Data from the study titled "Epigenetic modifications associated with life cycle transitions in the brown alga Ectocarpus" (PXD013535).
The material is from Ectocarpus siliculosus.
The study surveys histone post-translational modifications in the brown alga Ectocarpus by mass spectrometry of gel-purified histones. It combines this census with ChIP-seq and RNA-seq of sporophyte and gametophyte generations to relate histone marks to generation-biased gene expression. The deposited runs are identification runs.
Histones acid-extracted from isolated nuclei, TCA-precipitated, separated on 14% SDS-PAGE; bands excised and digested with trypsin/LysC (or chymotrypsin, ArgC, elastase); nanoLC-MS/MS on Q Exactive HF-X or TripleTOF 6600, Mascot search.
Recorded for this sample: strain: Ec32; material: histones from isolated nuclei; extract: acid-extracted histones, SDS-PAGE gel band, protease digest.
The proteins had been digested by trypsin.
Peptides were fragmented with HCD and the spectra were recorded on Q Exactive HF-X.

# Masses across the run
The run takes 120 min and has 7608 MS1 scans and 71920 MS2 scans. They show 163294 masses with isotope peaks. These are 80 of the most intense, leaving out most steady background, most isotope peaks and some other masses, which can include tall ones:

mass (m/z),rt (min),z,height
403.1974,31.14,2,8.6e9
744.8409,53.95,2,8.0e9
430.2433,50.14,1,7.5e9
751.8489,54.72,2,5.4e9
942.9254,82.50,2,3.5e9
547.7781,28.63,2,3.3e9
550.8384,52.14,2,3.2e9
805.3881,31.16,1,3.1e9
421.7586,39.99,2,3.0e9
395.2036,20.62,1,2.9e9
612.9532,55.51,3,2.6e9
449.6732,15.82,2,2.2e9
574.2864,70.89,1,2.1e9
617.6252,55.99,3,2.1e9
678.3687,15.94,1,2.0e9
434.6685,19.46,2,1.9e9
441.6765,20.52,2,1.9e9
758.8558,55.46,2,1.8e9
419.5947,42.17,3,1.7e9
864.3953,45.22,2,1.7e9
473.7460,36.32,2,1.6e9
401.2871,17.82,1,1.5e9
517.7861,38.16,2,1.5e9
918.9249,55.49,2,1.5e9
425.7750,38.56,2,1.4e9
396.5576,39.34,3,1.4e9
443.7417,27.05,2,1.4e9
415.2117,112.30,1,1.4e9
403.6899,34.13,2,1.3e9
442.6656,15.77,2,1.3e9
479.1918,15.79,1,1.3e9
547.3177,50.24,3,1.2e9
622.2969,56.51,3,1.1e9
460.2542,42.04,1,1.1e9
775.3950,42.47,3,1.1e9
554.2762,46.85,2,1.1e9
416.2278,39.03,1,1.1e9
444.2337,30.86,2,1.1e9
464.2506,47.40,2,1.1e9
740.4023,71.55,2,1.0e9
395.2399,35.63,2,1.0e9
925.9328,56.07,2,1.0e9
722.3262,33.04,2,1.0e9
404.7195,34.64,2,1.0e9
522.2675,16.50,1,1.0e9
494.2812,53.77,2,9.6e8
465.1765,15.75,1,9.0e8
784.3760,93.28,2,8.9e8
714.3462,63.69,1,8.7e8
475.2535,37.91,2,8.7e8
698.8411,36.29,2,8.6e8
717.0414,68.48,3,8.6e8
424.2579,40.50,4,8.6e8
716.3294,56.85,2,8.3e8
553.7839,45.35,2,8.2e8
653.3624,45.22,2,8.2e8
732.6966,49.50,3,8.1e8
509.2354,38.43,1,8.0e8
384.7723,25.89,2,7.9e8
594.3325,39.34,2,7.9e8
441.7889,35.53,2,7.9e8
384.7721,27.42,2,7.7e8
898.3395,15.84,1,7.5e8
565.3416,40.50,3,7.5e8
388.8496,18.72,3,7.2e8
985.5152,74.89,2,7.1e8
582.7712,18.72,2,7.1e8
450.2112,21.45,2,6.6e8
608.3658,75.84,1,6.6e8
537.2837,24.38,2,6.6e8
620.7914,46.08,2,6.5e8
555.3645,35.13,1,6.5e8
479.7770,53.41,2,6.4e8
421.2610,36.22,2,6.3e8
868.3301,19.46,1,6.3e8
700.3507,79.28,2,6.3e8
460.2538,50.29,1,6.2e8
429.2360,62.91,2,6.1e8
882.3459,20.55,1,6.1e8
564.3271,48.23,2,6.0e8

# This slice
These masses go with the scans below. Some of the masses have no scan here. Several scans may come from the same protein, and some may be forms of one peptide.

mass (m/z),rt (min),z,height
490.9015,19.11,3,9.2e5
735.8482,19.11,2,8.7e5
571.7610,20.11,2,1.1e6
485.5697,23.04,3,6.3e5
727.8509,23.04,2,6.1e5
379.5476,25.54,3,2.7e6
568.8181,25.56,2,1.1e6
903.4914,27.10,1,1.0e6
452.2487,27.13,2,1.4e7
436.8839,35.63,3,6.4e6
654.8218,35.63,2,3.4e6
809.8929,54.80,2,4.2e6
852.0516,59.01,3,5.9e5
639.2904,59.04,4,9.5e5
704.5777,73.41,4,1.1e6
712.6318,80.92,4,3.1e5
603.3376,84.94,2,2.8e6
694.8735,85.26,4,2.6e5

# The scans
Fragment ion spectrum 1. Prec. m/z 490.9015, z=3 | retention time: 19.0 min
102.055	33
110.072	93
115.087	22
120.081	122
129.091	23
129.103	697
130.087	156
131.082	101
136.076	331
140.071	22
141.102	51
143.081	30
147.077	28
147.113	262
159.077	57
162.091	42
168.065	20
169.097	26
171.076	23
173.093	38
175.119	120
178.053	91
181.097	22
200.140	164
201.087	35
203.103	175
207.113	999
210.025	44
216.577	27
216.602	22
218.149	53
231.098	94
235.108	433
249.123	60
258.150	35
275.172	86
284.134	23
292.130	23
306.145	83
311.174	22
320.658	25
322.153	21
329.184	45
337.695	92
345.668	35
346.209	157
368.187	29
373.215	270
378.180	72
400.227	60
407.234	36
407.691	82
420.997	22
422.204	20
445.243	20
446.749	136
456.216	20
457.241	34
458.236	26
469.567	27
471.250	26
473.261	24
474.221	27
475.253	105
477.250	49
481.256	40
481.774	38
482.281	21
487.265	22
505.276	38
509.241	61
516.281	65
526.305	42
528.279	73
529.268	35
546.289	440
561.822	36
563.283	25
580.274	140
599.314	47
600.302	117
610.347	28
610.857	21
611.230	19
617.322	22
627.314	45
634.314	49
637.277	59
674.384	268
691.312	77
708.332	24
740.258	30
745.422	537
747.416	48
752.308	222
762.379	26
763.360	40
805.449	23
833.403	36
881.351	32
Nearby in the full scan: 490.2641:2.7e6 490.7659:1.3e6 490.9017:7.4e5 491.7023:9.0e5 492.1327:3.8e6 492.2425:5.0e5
Ranked matches: {"AEKEAAYQASM(+15.99)QK": 0.99}
Source protein: V-type proton ATPase subunit G (Esi_0136_0046, D7FJS2)
Peak annotations: 102.055 Imm-E, 129.103 y1-H2O, 130.087 y1-NH3, 136.076 Imm-Y, 147.113 y1, 173.093 a2, 201.087 b2, 258.150 y2-NH3, 275.172 y2, 311.174 b3-H2O, 329.184 b3, 345.668 y6-H2O(2+), 422.204 y3, 445.243 y4-CH4SO, 469.567 precursor-CH4SO(3+), 509.241 y4, 516.281 y5-CH4SO, 529.268 b5, 580.274 y5, 600.302 b6, 691.312 y6-NH3, 708.332 y6, 763.360 b7
Another precursor seems to contribute: SFAKAEAGAK/2 at m/z 490.26, with 218.149 y2, 235.108 b2, 306.145 b3, 346.209 y4, 475.253 y5, 505.276 b5, 546.289 y6, 674.384 y7, 745.422 y8, 762.379 b8

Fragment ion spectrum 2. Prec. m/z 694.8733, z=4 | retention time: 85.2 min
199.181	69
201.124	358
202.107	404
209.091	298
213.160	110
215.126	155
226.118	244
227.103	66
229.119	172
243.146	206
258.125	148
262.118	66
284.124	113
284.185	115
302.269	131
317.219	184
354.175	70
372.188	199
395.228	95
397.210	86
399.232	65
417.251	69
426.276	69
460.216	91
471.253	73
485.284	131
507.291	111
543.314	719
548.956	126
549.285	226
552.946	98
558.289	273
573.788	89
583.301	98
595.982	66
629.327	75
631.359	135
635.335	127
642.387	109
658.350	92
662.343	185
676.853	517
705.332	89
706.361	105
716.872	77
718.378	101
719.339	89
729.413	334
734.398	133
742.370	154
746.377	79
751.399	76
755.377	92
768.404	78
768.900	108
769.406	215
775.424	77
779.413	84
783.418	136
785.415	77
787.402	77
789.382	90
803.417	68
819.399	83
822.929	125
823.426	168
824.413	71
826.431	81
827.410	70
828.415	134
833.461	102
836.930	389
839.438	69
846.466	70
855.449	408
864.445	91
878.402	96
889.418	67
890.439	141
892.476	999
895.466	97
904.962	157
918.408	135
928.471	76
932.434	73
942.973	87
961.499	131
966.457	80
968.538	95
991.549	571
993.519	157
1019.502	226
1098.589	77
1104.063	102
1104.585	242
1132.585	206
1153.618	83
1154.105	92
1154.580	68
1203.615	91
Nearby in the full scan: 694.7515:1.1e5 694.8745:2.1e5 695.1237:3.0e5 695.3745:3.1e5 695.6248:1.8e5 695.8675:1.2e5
Ranked matches: {"NKEVVGDLLVHEVCHIVYSVPEGLK": 0.99}
Source protein: V-type proton ATPase subunit G (Esi_0136_0046, D7FJS2)
Peak annotations: 201.124 EV-CO internal, 209.091 PE-H2O internal, 213.160 LV internal, 226.118 b2-NH3, 227.103 PE internal, 229.119 EV internal, 243.146 b2, 284.124 PEG internal, 317.219 y3, 354.175 b3-H2O, 372.188 b3, 397.210 PEGL internal, 471.253 b4, 543.314 y5, 558.289 b15(3+), 595.982 b16(3+), 642.387 y6, 658.350 b12-H2O(2+), 729.413 y7, 742.370 b7, 768.404 b14(2+), 768.900 b14(2+) M+1, 769.406 y21(3+), 828.415 b15-NH3(2+), 836.930 b15(2+), 855.449 b8, 892.476 y8, 904.962 y16(2+), 961.499 y17(2+), 968.538 b9, 991.549 y9, 1104.063 y20(2+), 1153.618 y21(2+)

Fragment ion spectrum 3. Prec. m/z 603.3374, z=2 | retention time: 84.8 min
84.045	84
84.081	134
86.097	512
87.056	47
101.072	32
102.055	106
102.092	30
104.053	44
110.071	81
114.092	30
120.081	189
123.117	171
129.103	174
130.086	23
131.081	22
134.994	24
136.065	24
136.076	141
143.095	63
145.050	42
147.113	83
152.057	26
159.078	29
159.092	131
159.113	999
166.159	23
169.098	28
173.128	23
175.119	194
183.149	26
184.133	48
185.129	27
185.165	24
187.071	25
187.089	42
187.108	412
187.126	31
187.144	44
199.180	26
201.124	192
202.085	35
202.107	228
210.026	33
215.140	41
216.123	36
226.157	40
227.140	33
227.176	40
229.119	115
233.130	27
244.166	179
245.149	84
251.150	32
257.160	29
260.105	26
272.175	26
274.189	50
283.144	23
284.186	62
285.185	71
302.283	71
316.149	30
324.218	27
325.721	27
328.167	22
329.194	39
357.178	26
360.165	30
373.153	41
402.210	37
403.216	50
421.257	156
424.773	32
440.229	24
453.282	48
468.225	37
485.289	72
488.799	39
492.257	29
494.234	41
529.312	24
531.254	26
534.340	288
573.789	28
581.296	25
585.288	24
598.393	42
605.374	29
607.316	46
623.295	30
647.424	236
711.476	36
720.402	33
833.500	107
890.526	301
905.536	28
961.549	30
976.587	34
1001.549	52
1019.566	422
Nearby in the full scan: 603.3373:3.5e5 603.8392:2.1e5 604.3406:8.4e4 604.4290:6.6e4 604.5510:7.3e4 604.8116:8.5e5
Ranked matches: {"SVEGWILFVR": 0.99}
Source protein: RNA-binding protein 8A (Esi_0189_0043, D7FPG0)
Peak annotations: 84.045 Imm-E-H2O, 86.097 Imm-L/I, 102.055 Imm-E, 120.081 Imm-F, 159.078 EG-CO internal, 159.092 Imm-W, 159.113 a2, 169.098 b2-H2O, 175.119 y1, 187.071 EG internal, 187.108 b2, 199.180 IL-CO internal, 201.124 VE-CO internal, 227.176 IL internal, 229.119 VE internal, 257.160 y2-NH3, 274.189 y2, 316.149 b3, 324.218 y5(2+), 373.153 EGW internal, 421.257 y3, 534.340 y4, 647.424 y5, 833.500 y6, 890.526 y7, 1001.549 y8-H2O, 1019.566 y8

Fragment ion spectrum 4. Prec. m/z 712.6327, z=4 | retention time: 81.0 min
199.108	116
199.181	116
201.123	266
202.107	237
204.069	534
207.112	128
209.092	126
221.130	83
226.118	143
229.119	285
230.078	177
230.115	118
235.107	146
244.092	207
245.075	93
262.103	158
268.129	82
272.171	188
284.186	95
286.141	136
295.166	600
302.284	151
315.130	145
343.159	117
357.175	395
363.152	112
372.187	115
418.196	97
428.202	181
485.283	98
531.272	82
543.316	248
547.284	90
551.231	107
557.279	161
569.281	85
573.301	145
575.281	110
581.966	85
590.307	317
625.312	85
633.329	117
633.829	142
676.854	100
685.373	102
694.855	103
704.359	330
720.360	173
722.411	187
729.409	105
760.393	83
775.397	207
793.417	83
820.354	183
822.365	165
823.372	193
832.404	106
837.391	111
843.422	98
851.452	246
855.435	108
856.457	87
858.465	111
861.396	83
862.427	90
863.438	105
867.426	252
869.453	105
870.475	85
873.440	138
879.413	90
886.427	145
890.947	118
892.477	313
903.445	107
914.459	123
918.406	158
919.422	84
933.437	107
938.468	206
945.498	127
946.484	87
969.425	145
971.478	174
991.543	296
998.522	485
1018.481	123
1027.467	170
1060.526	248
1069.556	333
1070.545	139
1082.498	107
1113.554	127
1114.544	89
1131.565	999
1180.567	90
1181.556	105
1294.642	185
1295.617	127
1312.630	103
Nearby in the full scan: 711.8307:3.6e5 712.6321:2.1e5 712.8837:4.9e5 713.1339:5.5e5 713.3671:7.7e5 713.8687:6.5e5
Ranked matches: {"NKEVVGDLLVHEVC(+71.04)HIVYSVPEGLK": 0.25}
Source protein: V-type proton ATPase subunit G (Esi_0136_0046, D7FJS2), if the peptide is right
Peak annotations: 226.118 b2-NH3, 372.187 b3, 543.316 y5, 581.966 b15(3+), 729.409 y7, 863.438 b23(3+), 890.947 y15(2+), 892.477 y8, 991.543 y9, 1294.642 b23(2+)

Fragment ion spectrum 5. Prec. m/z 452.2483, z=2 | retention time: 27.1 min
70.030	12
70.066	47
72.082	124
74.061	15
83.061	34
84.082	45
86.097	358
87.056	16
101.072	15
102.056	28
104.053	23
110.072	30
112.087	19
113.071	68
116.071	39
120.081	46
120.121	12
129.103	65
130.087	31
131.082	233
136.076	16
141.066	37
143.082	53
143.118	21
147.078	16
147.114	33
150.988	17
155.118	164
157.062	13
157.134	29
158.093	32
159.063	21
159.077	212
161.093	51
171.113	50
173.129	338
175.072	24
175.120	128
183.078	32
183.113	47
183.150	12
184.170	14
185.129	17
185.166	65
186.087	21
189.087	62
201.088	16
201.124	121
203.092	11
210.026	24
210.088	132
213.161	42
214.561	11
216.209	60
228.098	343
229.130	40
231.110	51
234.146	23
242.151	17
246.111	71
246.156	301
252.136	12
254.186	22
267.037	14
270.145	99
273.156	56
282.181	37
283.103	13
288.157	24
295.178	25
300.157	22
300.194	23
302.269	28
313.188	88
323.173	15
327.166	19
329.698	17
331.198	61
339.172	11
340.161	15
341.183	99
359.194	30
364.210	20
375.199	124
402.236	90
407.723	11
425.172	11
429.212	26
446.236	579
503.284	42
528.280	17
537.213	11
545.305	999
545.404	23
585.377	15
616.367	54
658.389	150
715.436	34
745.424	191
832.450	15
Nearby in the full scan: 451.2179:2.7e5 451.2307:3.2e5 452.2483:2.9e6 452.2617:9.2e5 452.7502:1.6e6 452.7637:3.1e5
Ranked matches: {"ASSIVAEAR": 0.99}
Source protein: V-type proton ATPase subunit G (Esi_0136_0046, D7FJS2)
Peak annotations: 72.082 Imm-V, 86.097 Imm-L/I, 102.056 Imm-E, 112.087 Imm-R-NH3, 131.082 a2, 141.066 b2-H2O, 143.118 VA-CO internal, 147.078 SS-CO internal, 157.062 SS-H2O internal, 158.093 y1-NH3, 159.077 b2, 171.113 VA internal, 173.129 SI-CO internal, 175.072 SS internal, 175.120 y1, 183.078 AE-H2O internal, 183.113 SI-H2O internal, 185.166 IV-CO internal, 201.088 AE internal, 201.124 SI internal, 213.161 IV internal, 228.098 b3-H2O, 229.130 y2-NH3, 246.111 b3, 246.156 y2, 270.145 SSI-H2O internal, 273.156 y5(2+), 282.181 SIV-H2O internal, 288.157 SSI internal, 300.157 VAE internal, 300.194 SIV internal, 329.698 y6(2+), 331.198 a4, 341.183 b4-H2O, 359.194 b4, 364.210 y7-H2O(2+), 375.199 y3, 407.723 y8-H2O(2+), 429.212 y4-NH3, 446.236 y4, 528.280 y5-NH3, 545.305 y5, 658.389 y6, 745.424 y7, 832.450 y8

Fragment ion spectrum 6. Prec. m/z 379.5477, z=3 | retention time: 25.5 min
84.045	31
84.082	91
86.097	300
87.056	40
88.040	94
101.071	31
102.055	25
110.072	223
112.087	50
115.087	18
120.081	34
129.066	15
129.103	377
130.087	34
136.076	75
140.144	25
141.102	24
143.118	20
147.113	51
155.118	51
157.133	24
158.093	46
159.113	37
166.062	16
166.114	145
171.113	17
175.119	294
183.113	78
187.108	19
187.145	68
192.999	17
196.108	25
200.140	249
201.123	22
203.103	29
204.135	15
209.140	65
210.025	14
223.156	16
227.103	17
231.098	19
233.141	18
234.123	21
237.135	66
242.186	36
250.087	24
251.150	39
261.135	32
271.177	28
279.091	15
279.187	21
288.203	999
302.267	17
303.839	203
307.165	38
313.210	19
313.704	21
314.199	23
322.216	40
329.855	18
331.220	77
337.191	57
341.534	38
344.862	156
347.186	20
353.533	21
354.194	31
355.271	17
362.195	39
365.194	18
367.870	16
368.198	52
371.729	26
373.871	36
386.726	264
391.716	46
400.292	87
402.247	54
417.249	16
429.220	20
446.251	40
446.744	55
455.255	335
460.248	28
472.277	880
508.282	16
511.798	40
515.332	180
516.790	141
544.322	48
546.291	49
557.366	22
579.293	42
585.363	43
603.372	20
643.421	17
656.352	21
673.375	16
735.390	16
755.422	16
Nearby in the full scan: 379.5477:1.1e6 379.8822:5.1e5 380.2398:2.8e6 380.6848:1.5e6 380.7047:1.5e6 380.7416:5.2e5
Ranked matches: {"NLHVNLDRR": 0.99}
Source protein: RNA-binding protein 8A (Esi_0189_0043, D7FPG0)
Peak annotations: 86.097 Imm-L/I, 87.056 a1, 88.040 Imm-D, 110.072 Imm-H, 112.087 Imm-R-NH3, 158.093 y1-NH3, 166.114 y2(2+), 175.119 y1, 200.140 a2, 303.839 y7(3+), 313.210 y2-H2O, 331.220 y2, 337.191 y5(2+), 341.534 y8(3+), 347.186 b3-H2O, 365.194 b3, 373.871 precursor-NH3(3+), 386.726 y6(2+), 429.220 y3-NH3, 446.251 y3, 446.744 y7-NH3(2+), 455.255 y7(2+), 511.798 y8(2+), 656.352 y5-NH3, 673.375 y5, 755.422 y6-NH3

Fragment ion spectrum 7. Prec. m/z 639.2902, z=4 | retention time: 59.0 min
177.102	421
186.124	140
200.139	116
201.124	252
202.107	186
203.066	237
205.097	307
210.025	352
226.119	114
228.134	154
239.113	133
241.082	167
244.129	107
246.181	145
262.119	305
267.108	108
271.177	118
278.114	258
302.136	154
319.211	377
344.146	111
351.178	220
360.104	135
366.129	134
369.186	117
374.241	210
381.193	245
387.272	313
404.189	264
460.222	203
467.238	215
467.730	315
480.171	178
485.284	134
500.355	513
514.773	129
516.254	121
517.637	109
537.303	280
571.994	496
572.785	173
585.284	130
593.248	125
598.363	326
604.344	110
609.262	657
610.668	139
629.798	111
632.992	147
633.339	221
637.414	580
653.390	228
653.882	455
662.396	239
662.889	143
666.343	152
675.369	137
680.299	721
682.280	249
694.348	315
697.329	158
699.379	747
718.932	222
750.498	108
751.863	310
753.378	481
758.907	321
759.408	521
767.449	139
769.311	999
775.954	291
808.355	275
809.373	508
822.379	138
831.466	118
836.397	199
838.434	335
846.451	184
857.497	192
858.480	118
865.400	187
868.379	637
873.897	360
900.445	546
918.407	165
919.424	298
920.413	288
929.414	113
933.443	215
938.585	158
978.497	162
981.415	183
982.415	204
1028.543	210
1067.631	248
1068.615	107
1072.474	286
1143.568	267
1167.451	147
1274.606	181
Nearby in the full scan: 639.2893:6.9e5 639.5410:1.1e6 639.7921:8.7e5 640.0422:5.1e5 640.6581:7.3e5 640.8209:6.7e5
Ranked matches: {"NVHEEAQEDDIMDKFSEYGAVK": 0.99}
Source protein: RNA-binding protein 8A (Esi_0189_0043, D7FPG0)
Peak annotations: 186.124 a2, 228.134 GAV internal, 246.181 y2, 344.146 DDI internal, 351.178 b3, 360.104 EDD internal, 374.241 y4, 514.773 y9(2+), 537.303 y5, 609.262 b5, 666.343 y6, 680.299 b6, 694.348 y12(2+), 751.863 y13(2+), 753.378 y7, 808.355 b7, 809.373 y14(2+), 873.897 y15(2+), 900.445 y8, 929.414 y16-NH3(2+), 1028.543 y9, 1143.568 y10, 1167.451 b10, 1274.606 y11

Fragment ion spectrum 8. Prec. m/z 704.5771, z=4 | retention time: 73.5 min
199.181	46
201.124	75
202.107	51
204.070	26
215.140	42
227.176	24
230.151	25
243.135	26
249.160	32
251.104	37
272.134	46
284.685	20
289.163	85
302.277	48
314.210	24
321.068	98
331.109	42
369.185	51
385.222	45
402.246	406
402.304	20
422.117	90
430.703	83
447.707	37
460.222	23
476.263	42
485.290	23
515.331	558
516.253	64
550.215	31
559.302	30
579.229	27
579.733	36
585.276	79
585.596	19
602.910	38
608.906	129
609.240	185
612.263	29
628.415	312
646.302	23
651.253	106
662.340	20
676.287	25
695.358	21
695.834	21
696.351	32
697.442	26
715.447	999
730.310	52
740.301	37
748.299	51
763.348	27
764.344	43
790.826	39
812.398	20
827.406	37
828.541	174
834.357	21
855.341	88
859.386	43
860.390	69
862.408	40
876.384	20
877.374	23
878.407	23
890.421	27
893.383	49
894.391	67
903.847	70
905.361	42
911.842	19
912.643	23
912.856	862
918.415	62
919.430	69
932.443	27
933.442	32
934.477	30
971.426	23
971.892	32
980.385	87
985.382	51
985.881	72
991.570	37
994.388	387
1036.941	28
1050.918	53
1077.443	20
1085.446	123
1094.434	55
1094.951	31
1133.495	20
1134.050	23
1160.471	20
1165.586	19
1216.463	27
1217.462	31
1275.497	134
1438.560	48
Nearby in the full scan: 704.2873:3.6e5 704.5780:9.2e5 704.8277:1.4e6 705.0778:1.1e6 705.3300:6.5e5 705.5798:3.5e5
Ranked matches: unidentified

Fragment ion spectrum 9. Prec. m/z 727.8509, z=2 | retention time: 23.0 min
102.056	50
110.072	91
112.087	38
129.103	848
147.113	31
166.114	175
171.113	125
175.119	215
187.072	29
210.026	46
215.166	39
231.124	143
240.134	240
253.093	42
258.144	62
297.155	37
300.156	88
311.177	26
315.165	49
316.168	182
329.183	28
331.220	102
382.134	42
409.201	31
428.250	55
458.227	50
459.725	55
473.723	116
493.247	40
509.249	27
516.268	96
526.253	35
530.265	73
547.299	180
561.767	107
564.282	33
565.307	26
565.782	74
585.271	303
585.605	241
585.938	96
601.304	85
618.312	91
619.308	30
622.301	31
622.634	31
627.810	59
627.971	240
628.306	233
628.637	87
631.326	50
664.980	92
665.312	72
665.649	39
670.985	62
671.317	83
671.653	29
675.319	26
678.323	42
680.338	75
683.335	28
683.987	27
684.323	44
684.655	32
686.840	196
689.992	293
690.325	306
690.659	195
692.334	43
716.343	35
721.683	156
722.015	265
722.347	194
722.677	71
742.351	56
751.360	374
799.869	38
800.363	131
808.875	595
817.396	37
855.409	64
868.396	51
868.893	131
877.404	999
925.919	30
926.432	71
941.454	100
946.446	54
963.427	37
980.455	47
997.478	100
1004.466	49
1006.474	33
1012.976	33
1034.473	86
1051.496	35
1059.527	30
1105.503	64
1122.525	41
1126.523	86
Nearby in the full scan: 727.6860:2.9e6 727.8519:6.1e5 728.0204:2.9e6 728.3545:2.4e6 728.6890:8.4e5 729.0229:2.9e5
Relative to scan 1, this peptide measures about 16.00 Da lighter. Recurring here: scan 1's b3 and y1. Shifted by that mass: that scan's y4 to 493.247, y5 to 564.282, y6 to 692.334.
Ranked matches: {"AEKEAAYQASMQK": 0.90}
Source protein: V-type proton ATPase subunit G (Esi_0136_0046, D7FJS2)
Peak annotations: 102.056 Imm-E, 129.103 y1-H2O, 147.113 y1, 258.144 y2-NH3, 311.177 b3-H2O, 329.183 b3, 458.227 b4, 493.247 y4, 564.282 y5, 619.308 y11-NH3(2+), 627.810 y11(2+), 675.319 y6-NH3, 683.335 y12-H2O(2+), 692.334 y6, 855.409 y7, 926.432 y8, 980.455 y9-NH3, 997.478 y9, 1126.523 y10
Another precursor seems to contribute: LGEKHDEHIAAYGEGNERR/3 at m/z 727.69, with 171.113 b2, 175.119 y1, 300.156 b3, 331.220 y2, 428.250 b4, 565.307 b5, 631.326 y5, 680.338 b6, 817.396 y7, 946.446 b8, 1051.496 y9, 1059.527 b9, 1122.525 y10

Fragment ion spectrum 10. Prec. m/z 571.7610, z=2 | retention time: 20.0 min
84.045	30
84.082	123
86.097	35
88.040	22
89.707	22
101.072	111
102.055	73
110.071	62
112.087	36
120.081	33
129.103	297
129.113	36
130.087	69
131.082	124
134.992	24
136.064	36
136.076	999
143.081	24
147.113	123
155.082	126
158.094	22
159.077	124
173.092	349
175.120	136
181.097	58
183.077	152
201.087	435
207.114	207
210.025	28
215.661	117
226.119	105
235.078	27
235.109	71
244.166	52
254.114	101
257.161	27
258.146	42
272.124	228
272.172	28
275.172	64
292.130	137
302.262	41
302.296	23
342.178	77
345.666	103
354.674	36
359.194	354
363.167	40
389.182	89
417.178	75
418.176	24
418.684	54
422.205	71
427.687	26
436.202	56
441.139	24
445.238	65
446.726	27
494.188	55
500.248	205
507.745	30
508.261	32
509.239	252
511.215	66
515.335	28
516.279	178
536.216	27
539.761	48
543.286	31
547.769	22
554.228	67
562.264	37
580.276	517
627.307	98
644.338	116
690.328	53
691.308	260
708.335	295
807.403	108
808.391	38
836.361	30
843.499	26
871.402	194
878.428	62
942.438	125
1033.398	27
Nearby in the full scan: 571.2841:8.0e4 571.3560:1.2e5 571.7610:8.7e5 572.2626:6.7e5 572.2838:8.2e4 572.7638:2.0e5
Relative to scan 1, the neutral mass is about 328.18 Da lighter. The peaks in common include scan 1's y1, y2, y3, y4, y5 and y6. Moved by the same mass: scan 1's b5 to 201.087 (b2 here), b6 to 272.124 (b3 here).
Ranked matches: {"EAAYQASM(+15.99)QK": 0.99}
Source protein: V-type proton ATPase subunit G (Esi_0136_0046, D7FJS2)
Peak annotations: 84.045 Imm-E-H2O, 84.082 Imm-K-NH3, 101.072 Imm-Q, 102.055 a1, 129.103 y1-H2O, 130.087 y1-NH3, 131.082 AS-CO internal, 136.076 Imm-Y, 143.081 AA internal, 147.113 y1, 159.077 AS internal, 173.092 a2, 183.077 b2-H2O, 201.087 b2, 207.114 AY-CO internal, 235.109 AY internal, 254.114 b3-H2O, 257.161 y2-H2O, 258.146 y2-NH3, 272.124 b3, 275.172 y2, 292.130 YQ internal, 345.666 y6-H2O(2+), 354.674 y6(2+), 363.167 AYQ internal, 417.178 b4-H2O, 422.205 y3, 427.687 y7-NH3(2+), 436.202 y7(2+), 445.238 y4-CH4SO, 509.239 y4, 516.279 y5-CH4SO, 539.761 precursor-CH4SO(2+), 562.264 y5-H2O, 580.276 y5, 644.338 y6-CH4SO, 690.328 y6-H2O, 691.308 y6-NH3, 708.335 y6, 807.403 y7-CH4SO, 871.402 y7, 942.438 y8

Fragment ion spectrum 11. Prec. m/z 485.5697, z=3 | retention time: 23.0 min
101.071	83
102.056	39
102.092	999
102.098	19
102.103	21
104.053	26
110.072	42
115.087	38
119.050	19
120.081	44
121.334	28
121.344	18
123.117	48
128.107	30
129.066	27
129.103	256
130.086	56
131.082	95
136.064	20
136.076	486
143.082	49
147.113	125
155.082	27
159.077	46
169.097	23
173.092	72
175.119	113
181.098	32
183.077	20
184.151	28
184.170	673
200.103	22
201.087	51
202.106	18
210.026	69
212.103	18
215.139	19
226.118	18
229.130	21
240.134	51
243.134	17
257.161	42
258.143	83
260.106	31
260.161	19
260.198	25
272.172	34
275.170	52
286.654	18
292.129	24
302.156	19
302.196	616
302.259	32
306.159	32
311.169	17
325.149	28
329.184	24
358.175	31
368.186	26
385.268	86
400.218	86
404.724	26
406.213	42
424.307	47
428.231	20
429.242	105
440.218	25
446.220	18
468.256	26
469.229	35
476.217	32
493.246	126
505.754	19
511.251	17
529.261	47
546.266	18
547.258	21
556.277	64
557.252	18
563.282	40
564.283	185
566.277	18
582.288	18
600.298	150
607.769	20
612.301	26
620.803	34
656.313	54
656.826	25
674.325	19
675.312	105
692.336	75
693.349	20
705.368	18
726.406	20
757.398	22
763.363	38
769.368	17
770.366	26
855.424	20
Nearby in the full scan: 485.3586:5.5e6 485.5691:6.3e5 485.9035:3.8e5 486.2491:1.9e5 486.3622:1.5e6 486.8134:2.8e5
The same neutral mass as scan 9, in a different charge state and at about the same time. The peaks in common include that scan's b3, y1, y4, y5 and y6.
Ranked matches: {"AEKEAAYQASMQK": 0.99}
Source protein: V-type proton ATPase subunit G (Esi_0136_0046, D7FJS2)
Peak annotations: 101.071 Imm-Q, 102.056 Imm-E, 104.053 Imm-M, 129.103 y1-H2O, 130.086 y1-NH3, 136.076 Imm-Y, 147.113 y1, 173.092 a2, 183.077 b2-H2O, 201.087 b2, 257.161 y2-H2O, 258.143 y2-NH3, 275.170 y2, 311.169 b3-H2O, 329.184 b3, 400.218 KEAA internal, 406.213 y3, 440.218 b4-H2O, 446.220 b8(2+), 476.217 y4-NH3, 493.246 y4, 511.251 b5-H2O, 529.261 b5, 546.266 y5-H2O, 547.258 y5-NH3, 564.283 y5, 582.288 b6-H2O, 600.298 b6, 674.325 y6-H2O, 675.312 y6-NH3, 692.336 y6, 763.363 b7

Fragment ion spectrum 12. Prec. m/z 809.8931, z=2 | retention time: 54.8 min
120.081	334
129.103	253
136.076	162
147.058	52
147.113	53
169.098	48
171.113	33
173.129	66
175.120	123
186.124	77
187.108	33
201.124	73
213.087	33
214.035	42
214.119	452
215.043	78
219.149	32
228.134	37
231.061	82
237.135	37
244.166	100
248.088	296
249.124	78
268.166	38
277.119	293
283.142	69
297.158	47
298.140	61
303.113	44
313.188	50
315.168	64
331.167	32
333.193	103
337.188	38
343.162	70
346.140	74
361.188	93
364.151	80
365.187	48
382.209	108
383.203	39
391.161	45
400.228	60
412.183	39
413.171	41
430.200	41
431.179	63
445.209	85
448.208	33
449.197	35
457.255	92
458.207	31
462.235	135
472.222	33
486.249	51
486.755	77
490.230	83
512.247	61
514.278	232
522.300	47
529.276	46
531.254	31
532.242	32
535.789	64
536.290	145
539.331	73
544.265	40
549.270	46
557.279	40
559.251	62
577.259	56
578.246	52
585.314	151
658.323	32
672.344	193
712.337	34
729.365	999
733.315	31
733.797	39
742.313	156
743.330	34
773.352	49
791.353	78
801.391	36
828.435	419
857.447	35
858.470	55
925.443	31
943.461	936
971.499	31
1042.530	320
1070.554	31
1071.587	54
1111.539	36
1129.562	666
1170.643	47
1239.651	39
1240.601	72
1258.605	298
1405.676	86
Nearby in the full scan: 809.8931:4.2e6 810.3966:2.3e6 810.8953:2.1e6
Ranked matches: {"GGVFESVDVGSAGGPQR": 0.99}
Source protein: RNA-binding protein 8A (Esi_0189_0043, D7FPG0)
Peak annotations: 120.081 Imm-F, 169.098 SV-H2O internal, 175.120 y1, 186.124 a3, 187.108 SV internal, 214.119 b3, 249.124 FE-CO internal, 277.119 FE internal, 283.142 GPQ internal, 315.168 VGSA internal, 333.193 a4, 346.140 FES-H2O internal, 361.188 b4, 364.151 FES internal, 365.187 y8(2+), 383.203 y3-NH3, 400.228 y3, 431.179 ESVD internal, 457.255 y4, 462.235 a5, 472.222 b5-H2O, 490.230 b5, 514.278 y5, 549.270 a6, 559.251 b6-H2O, 577.259 b6, 585.314 y6, 658.323 b7-H2O, 672.344 y7, 712.337 y8-NH3, 729.365 y8, 773.352 b8-H2O, 791.353 b8, 801.391 precursor-NH3(2+), 828.435 y9, 925.443 y10-H2O, 943.461 y10, 1042.530 y11, 1129.562 y12, 1240.601 y13-H2O, 1258.605 y13, 1405.676 y14

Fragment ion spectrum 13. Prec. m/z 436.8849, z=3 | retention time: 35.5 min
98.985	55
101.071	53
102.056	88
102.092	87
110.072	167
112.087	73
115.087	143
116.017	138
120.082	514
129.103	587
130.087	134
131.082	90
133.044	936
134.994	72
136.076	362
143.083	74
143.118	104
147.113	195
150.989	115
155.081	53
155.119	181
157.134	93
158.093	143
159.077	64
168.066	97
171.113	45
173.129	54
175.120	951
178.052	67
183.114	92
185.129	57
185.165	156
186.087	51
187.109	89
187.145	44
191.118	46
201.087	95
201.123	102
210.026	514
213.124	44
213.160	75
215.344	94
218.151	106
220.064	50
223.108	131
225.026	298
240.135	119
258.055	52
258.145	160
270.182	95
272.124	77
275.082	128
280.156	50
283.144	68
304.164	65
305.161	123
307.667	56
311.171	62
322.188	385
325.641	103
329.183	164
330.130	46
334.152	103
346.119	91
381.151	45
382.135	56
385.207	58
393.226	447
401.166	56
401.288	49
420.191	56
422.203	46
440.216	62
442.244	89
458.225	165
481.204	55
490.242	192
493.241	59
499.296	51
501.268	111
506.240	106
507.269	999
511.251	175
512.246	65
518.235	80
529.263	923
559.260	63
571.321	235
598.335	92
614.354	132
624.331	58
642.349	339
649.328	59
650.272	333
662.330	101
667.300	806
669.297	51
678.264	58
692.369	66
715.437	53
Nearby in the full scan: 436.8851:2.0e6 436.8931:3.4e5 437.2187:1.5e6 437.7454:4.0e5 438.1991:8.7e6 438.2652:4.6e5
Ranked matches: {"KEAEALC(+57.02)NAFR": 0.99}
Source protein: V-type proton ATPase subunit G (Esi_0136_0046, D7FJS2)
Peak annotations: 102.056 Imm-E, 112.087 Imm-R-NH3, 120.082 Imm-F, 133.044 Imm-C(cam), 157.134 AL-CO internal, 158.093 y1-NH3, 175.120 y1, 185.129 AL internal, 186.087 NA internal, 201.087 EA internal, 240.135 b2-H2O, 258.145 b2, 272.124 AEA internal, 275.082 C(+57.02)N internal, 305.161 y2-NH3, 311.171 b3-H2O, 322.188 y2, 325.641 y5-NH3(2+), 329.183 b3, 330.130 EAE internal, 334.152 y5(2+), 346.119 C(+57.02)NA internal, 385.207 AEAL internal, 393.226 y3, 401.166 EAEA internal, 440.216 b4-H2O, 458.225 b4, 490.242 y4-NH3, 501.268 a5, 507.269 y4, 511.251 b5-H2O, 529.263 b5, 559.260 b10-NH3(2+), 614.354 a6, 624.331 b6-H2O, 642.349 b6, 650.272 y5-NH3, 667.300 y5

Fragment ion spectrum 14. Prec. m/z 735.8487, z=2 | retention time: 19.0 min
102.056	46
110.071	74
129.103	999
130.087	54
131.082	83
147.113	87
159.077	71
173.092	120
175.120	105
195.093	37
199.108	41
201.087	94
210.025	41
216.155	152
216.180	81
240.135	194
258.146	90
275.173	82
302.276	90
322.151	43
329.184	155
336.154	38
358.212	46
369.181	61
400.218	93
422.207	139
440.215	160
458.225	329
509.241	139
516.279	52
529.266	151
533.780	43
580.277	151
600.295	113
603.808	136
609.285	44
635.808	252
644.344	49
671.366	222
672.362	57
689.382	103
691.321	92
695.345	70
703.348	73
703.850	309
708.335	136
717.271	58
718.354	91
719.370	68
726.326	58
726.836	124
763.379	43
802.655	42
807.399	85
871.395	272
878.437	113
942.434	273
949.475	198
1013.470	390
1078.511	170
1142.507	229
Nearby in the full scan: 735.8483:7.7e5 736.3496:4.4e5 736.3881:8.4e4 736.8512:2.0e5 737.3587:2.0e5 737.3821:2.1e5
Same neutral mass as scan 1, at another charge and at about the same time. The peaks in common include that scan's b5, b6, y1, y2, y3, y4, y5 and y6.
Ranked matches: {"AEKEAAYQASM(+15.99)QK": 0.99}
Source protein: V-type proton ATPase subunit G (Esi_0136_0046, D7FJS2)
Peak annotations: 102.056 Imm-E, 129.103 y1-H2O, 130.087 y1-NH3, 131.082 AS-CO internal, 147.113 y1, 159.077 AS internal, 173.092 a2, 201.087 b2, 258.146 y2-NH3, 275.173 y2, 329.184 b3, 358.212 y3-CH4SO, 400.218 KEAA internal, 422.207 y3, 440.215 b4-H2O, 458.225 b4, 509.241 y4, 516.279 y5-CH4SO, 529.266 b5, 580.277 y5, 600.295 b6, 603.808 y11-CH4SO(2+), 635.808 y11(2+), 703.850 precursor-CH4SO(2+), 708.335 y6, 726.836 precursor-H2O(2+), 807.399 y7-CH4SO, 871.395 y7, 878.437 y8-CH4SO, 942.434 y8, 949.475 y9-CH4SO, 1013.470 y9, 1078.511 y10-CH4SO, 1142.507 y10

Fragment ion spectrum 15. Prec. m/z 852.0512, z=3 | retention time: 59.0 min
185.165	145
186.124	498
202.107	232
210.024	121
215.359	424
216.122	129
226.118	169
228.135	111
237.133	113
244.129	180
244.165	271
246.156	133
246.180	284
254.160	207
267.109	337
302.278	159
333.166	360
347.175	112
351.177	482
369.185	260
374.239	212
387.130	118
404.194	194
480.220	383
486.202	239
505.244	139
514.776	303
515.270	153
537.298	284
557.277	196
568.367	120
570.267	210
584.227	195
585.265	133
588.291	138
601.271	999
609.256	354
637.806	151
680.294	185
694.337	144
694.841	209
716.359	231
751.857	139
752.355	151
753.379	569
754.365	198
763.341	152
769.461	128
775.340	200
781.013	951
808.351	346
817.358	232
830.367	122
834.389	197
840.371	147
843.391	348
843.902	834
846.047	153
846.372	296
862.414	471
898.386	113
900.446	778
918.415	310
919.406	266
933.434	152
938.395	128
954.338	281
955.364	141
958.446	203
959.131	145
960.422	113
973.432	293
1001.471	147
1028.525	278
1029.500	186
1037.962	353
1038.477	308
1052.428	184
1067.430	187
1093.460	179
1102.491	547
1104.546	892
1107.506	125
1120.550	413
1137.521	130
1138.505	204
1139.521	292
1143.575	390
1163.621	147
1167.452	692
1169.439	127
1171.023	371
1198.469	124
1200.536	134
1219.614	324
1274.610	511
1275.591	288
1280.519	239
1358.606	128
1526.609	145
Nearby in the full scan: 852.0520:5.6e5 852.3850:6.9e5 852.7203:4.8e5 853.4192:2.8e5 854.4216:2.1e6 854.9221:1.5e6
The same neutral mass as scan 7, in a different charge state and at about the same time. The peaks in common include that scan's y7, y8, y9, y9(2+), y10, y11, y12(2+) and y13(2+).
Ranked matches: {"NVHEEAQEDDIMDKFSEYGAVK": 0.99}
Source protein: RNA-binding protein 8A (Esi_0189_0043, D7FPG0)
Peak annotations: 186.124 a2, 228.135 GAV internal, 246.180 y2, 333.166 b3-H2O, 351.177 b3, 374.239 y4, 480.220 b4, 514.776 y9(2+), 537.298 y5, 584.227 b10(2+), 609.256 b5, 637.806 y11(2+), 680.294 b6, 694.337 y12(2+), 694.841 y12(2+) M+1, 751.857 y13(2+), 752.355 y13(2+) M+1, 753.379 y7, 781.013 y20(3+), 808.351 b7, 846.047 precursor-H2O(3+), 846.372 precursor-NH3(3+), 900.446 y8, 919.406 b8-H2O, 973.432 y17(2+), 1028.525 y9, 1037.962 y18(2+), 1052.428 b9, 1102.491 y19(2+), 1143.575 y10, 1167.452 b10, 1171.023 y20(2+), 1274.610 y11, 1280.519 b11, 1526.609 b13

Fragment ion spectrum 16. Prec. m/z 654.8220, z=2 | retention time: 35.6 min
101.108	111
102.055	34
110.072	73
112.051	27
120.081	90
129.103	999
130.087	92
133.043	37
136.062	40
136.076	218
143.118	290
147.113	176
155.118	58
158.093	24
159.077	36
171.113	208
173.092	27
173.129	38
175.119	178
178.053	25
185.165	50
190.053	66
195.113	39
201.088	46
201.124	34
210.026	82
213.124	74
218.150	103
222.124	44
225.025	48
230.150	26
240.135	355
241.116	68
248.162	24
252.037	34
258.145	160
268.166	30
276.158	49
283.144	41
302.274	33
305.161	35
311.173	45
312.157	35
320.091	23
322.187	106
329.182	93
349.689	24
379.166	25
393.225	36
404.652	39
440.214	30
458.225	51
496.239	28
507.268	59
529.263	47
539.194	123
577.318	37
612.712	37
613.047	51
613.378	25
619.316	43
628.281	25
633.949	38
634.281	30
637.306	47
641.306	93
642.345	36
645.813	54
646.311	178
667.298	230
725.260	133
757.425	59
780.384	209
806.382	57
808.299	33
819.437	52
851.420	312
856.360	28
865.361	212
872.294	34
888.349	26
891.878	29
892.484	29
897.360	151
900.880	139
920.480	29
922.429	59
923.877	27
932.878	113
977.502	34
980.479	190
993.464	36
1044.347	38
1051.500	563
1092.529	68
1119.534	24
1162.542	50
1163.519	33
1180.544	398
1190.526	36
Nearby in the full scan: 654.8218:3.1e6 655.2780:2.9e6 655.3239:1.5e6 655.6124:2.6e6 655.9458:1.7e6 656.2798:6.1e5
Same neutral mass as scan 13, in a different charge state and at about the same time. Recurring here: that scan's b4, b5, b6, y1, y2, y3, y4 and y5.
Ranked matches: {"KEAEALC(+57.02)NAFR": 0.99}
Source protein: V-type proton ATPase subunit G (Esi_0136_0046, D7FJS2)
Peak annotations: 101.108 a1, 102.055 Imm-E, 120.081 Imm-F, 133.043 Imm-C(cam), 158.093 y1-NH3, 173.092 EA-CO internal, 175.119 y1, 201.088 EA internal, 230.150 a2, 240.135 b2-H2O, 241.116 b2-NH3, 258.145 b2, 305.161 y2-NH3, 311.173 b3-H2O, 312.157 b3-NH3, 322.187 y2, 329.182 b3, 393.225 y3, 440.214 b4-H2O, 458.225 b4, 507.268 y4, 529.263 b5, 642.345 b6, 645.813 precursor-H2O(2+), 646.311 precursor-NH3(2+), 667.298 y5, 780.384 y6, 851.420 y7, 1051.500 y9, 1162.542 y10-H2O, 1163.519 y10-NH3, 1180.544 y10

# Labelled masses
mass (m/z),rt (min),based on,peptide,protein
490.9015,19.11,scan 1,AEKEAAYQASM(+15.99)QK,V-type proton ATPase subunit G (D7FJS2)
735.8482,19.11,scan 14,AEKEAAYQASM(+15.99)QK,V-type proton ATPase subunit G (D7FJS2)
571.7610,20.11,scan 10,EAAYQASM(+15.99)QK,V-type proton ATPase subunit G (D7FJS2)
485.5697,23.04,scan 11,AEKEAAYQASMQK,V-type proton ATPase subunit G (D7FJS2)
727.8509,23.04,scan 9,AEKEAAYQASMQK,V-type proton ATPase subunit G (D7FJS2)
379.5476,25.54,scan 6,NLHVNLDRR,RNA-binding protein 8A (D7FPG0)
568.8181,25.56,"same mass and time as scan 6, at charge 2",NLHVNLDRR,RNA-binding protein 8A (D7FPG0)
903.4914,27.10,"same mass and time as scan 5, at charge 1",ASSIVAEAR,V-type proton ATPase subunit G (D7FJS2)
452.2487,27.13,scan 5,ASSIVAEAR,V-type proton ATPase subunit G (D7FJS2)
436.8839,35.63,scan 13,KEAEALC(+57.02)NAFR,V-type proton ATPase subunit G (D7FJS2)
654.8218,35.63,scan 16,KEAEALC(+57.02)NAFR,V-type proton ATPase subunit G (D7FJS2)
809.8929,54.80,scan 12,GGVFESVDVGSAGGPQR,RNA-binding protein 8A (D7FPG0)
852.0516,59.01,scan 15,NVHEEAQEDDIMDKFSEYGAVK,RNA-binding protein 8A (D7FPG0)
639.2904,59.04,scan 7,NVHEEAQEDDIMDKFSEYGAVK,RNA-binding protein 8A (D7FPG0)
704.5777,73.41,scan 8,unknown,-
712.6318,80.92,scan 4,NKEVVGDLLVHEVC(+71.04)HIVYSVPEGLK (only a guess),"V-type proton ATPase subunit G (D7FJS2), if the peptide is right"
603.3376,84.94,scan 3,SVEGWILFVR,RNA-binding protein 8A (D7FPG0)
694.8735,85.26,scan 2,NKEVVGDLLVHEVCHIVYSVPEGLK,V-type proton ATPase subunit G (D7FJS2)

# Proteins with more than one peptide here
- Scans 1, 2, 5, 9, 10, 11, 13, 14 and 16: 5 peptides of V-type proton ATPase subunit G (Esi_0136_0046, D7FJS2). These scans cover residues 51-59, 71-94 and 124-148 of its 155 residues. Scan 4 may belong here too.
- Scans 3, 6, 7, 12 and 15: 4 peptides of RNA-binding protein 8A (Esi_0189_0043, D7FPG0). These scans cover residues 80-137 of its 192 residues.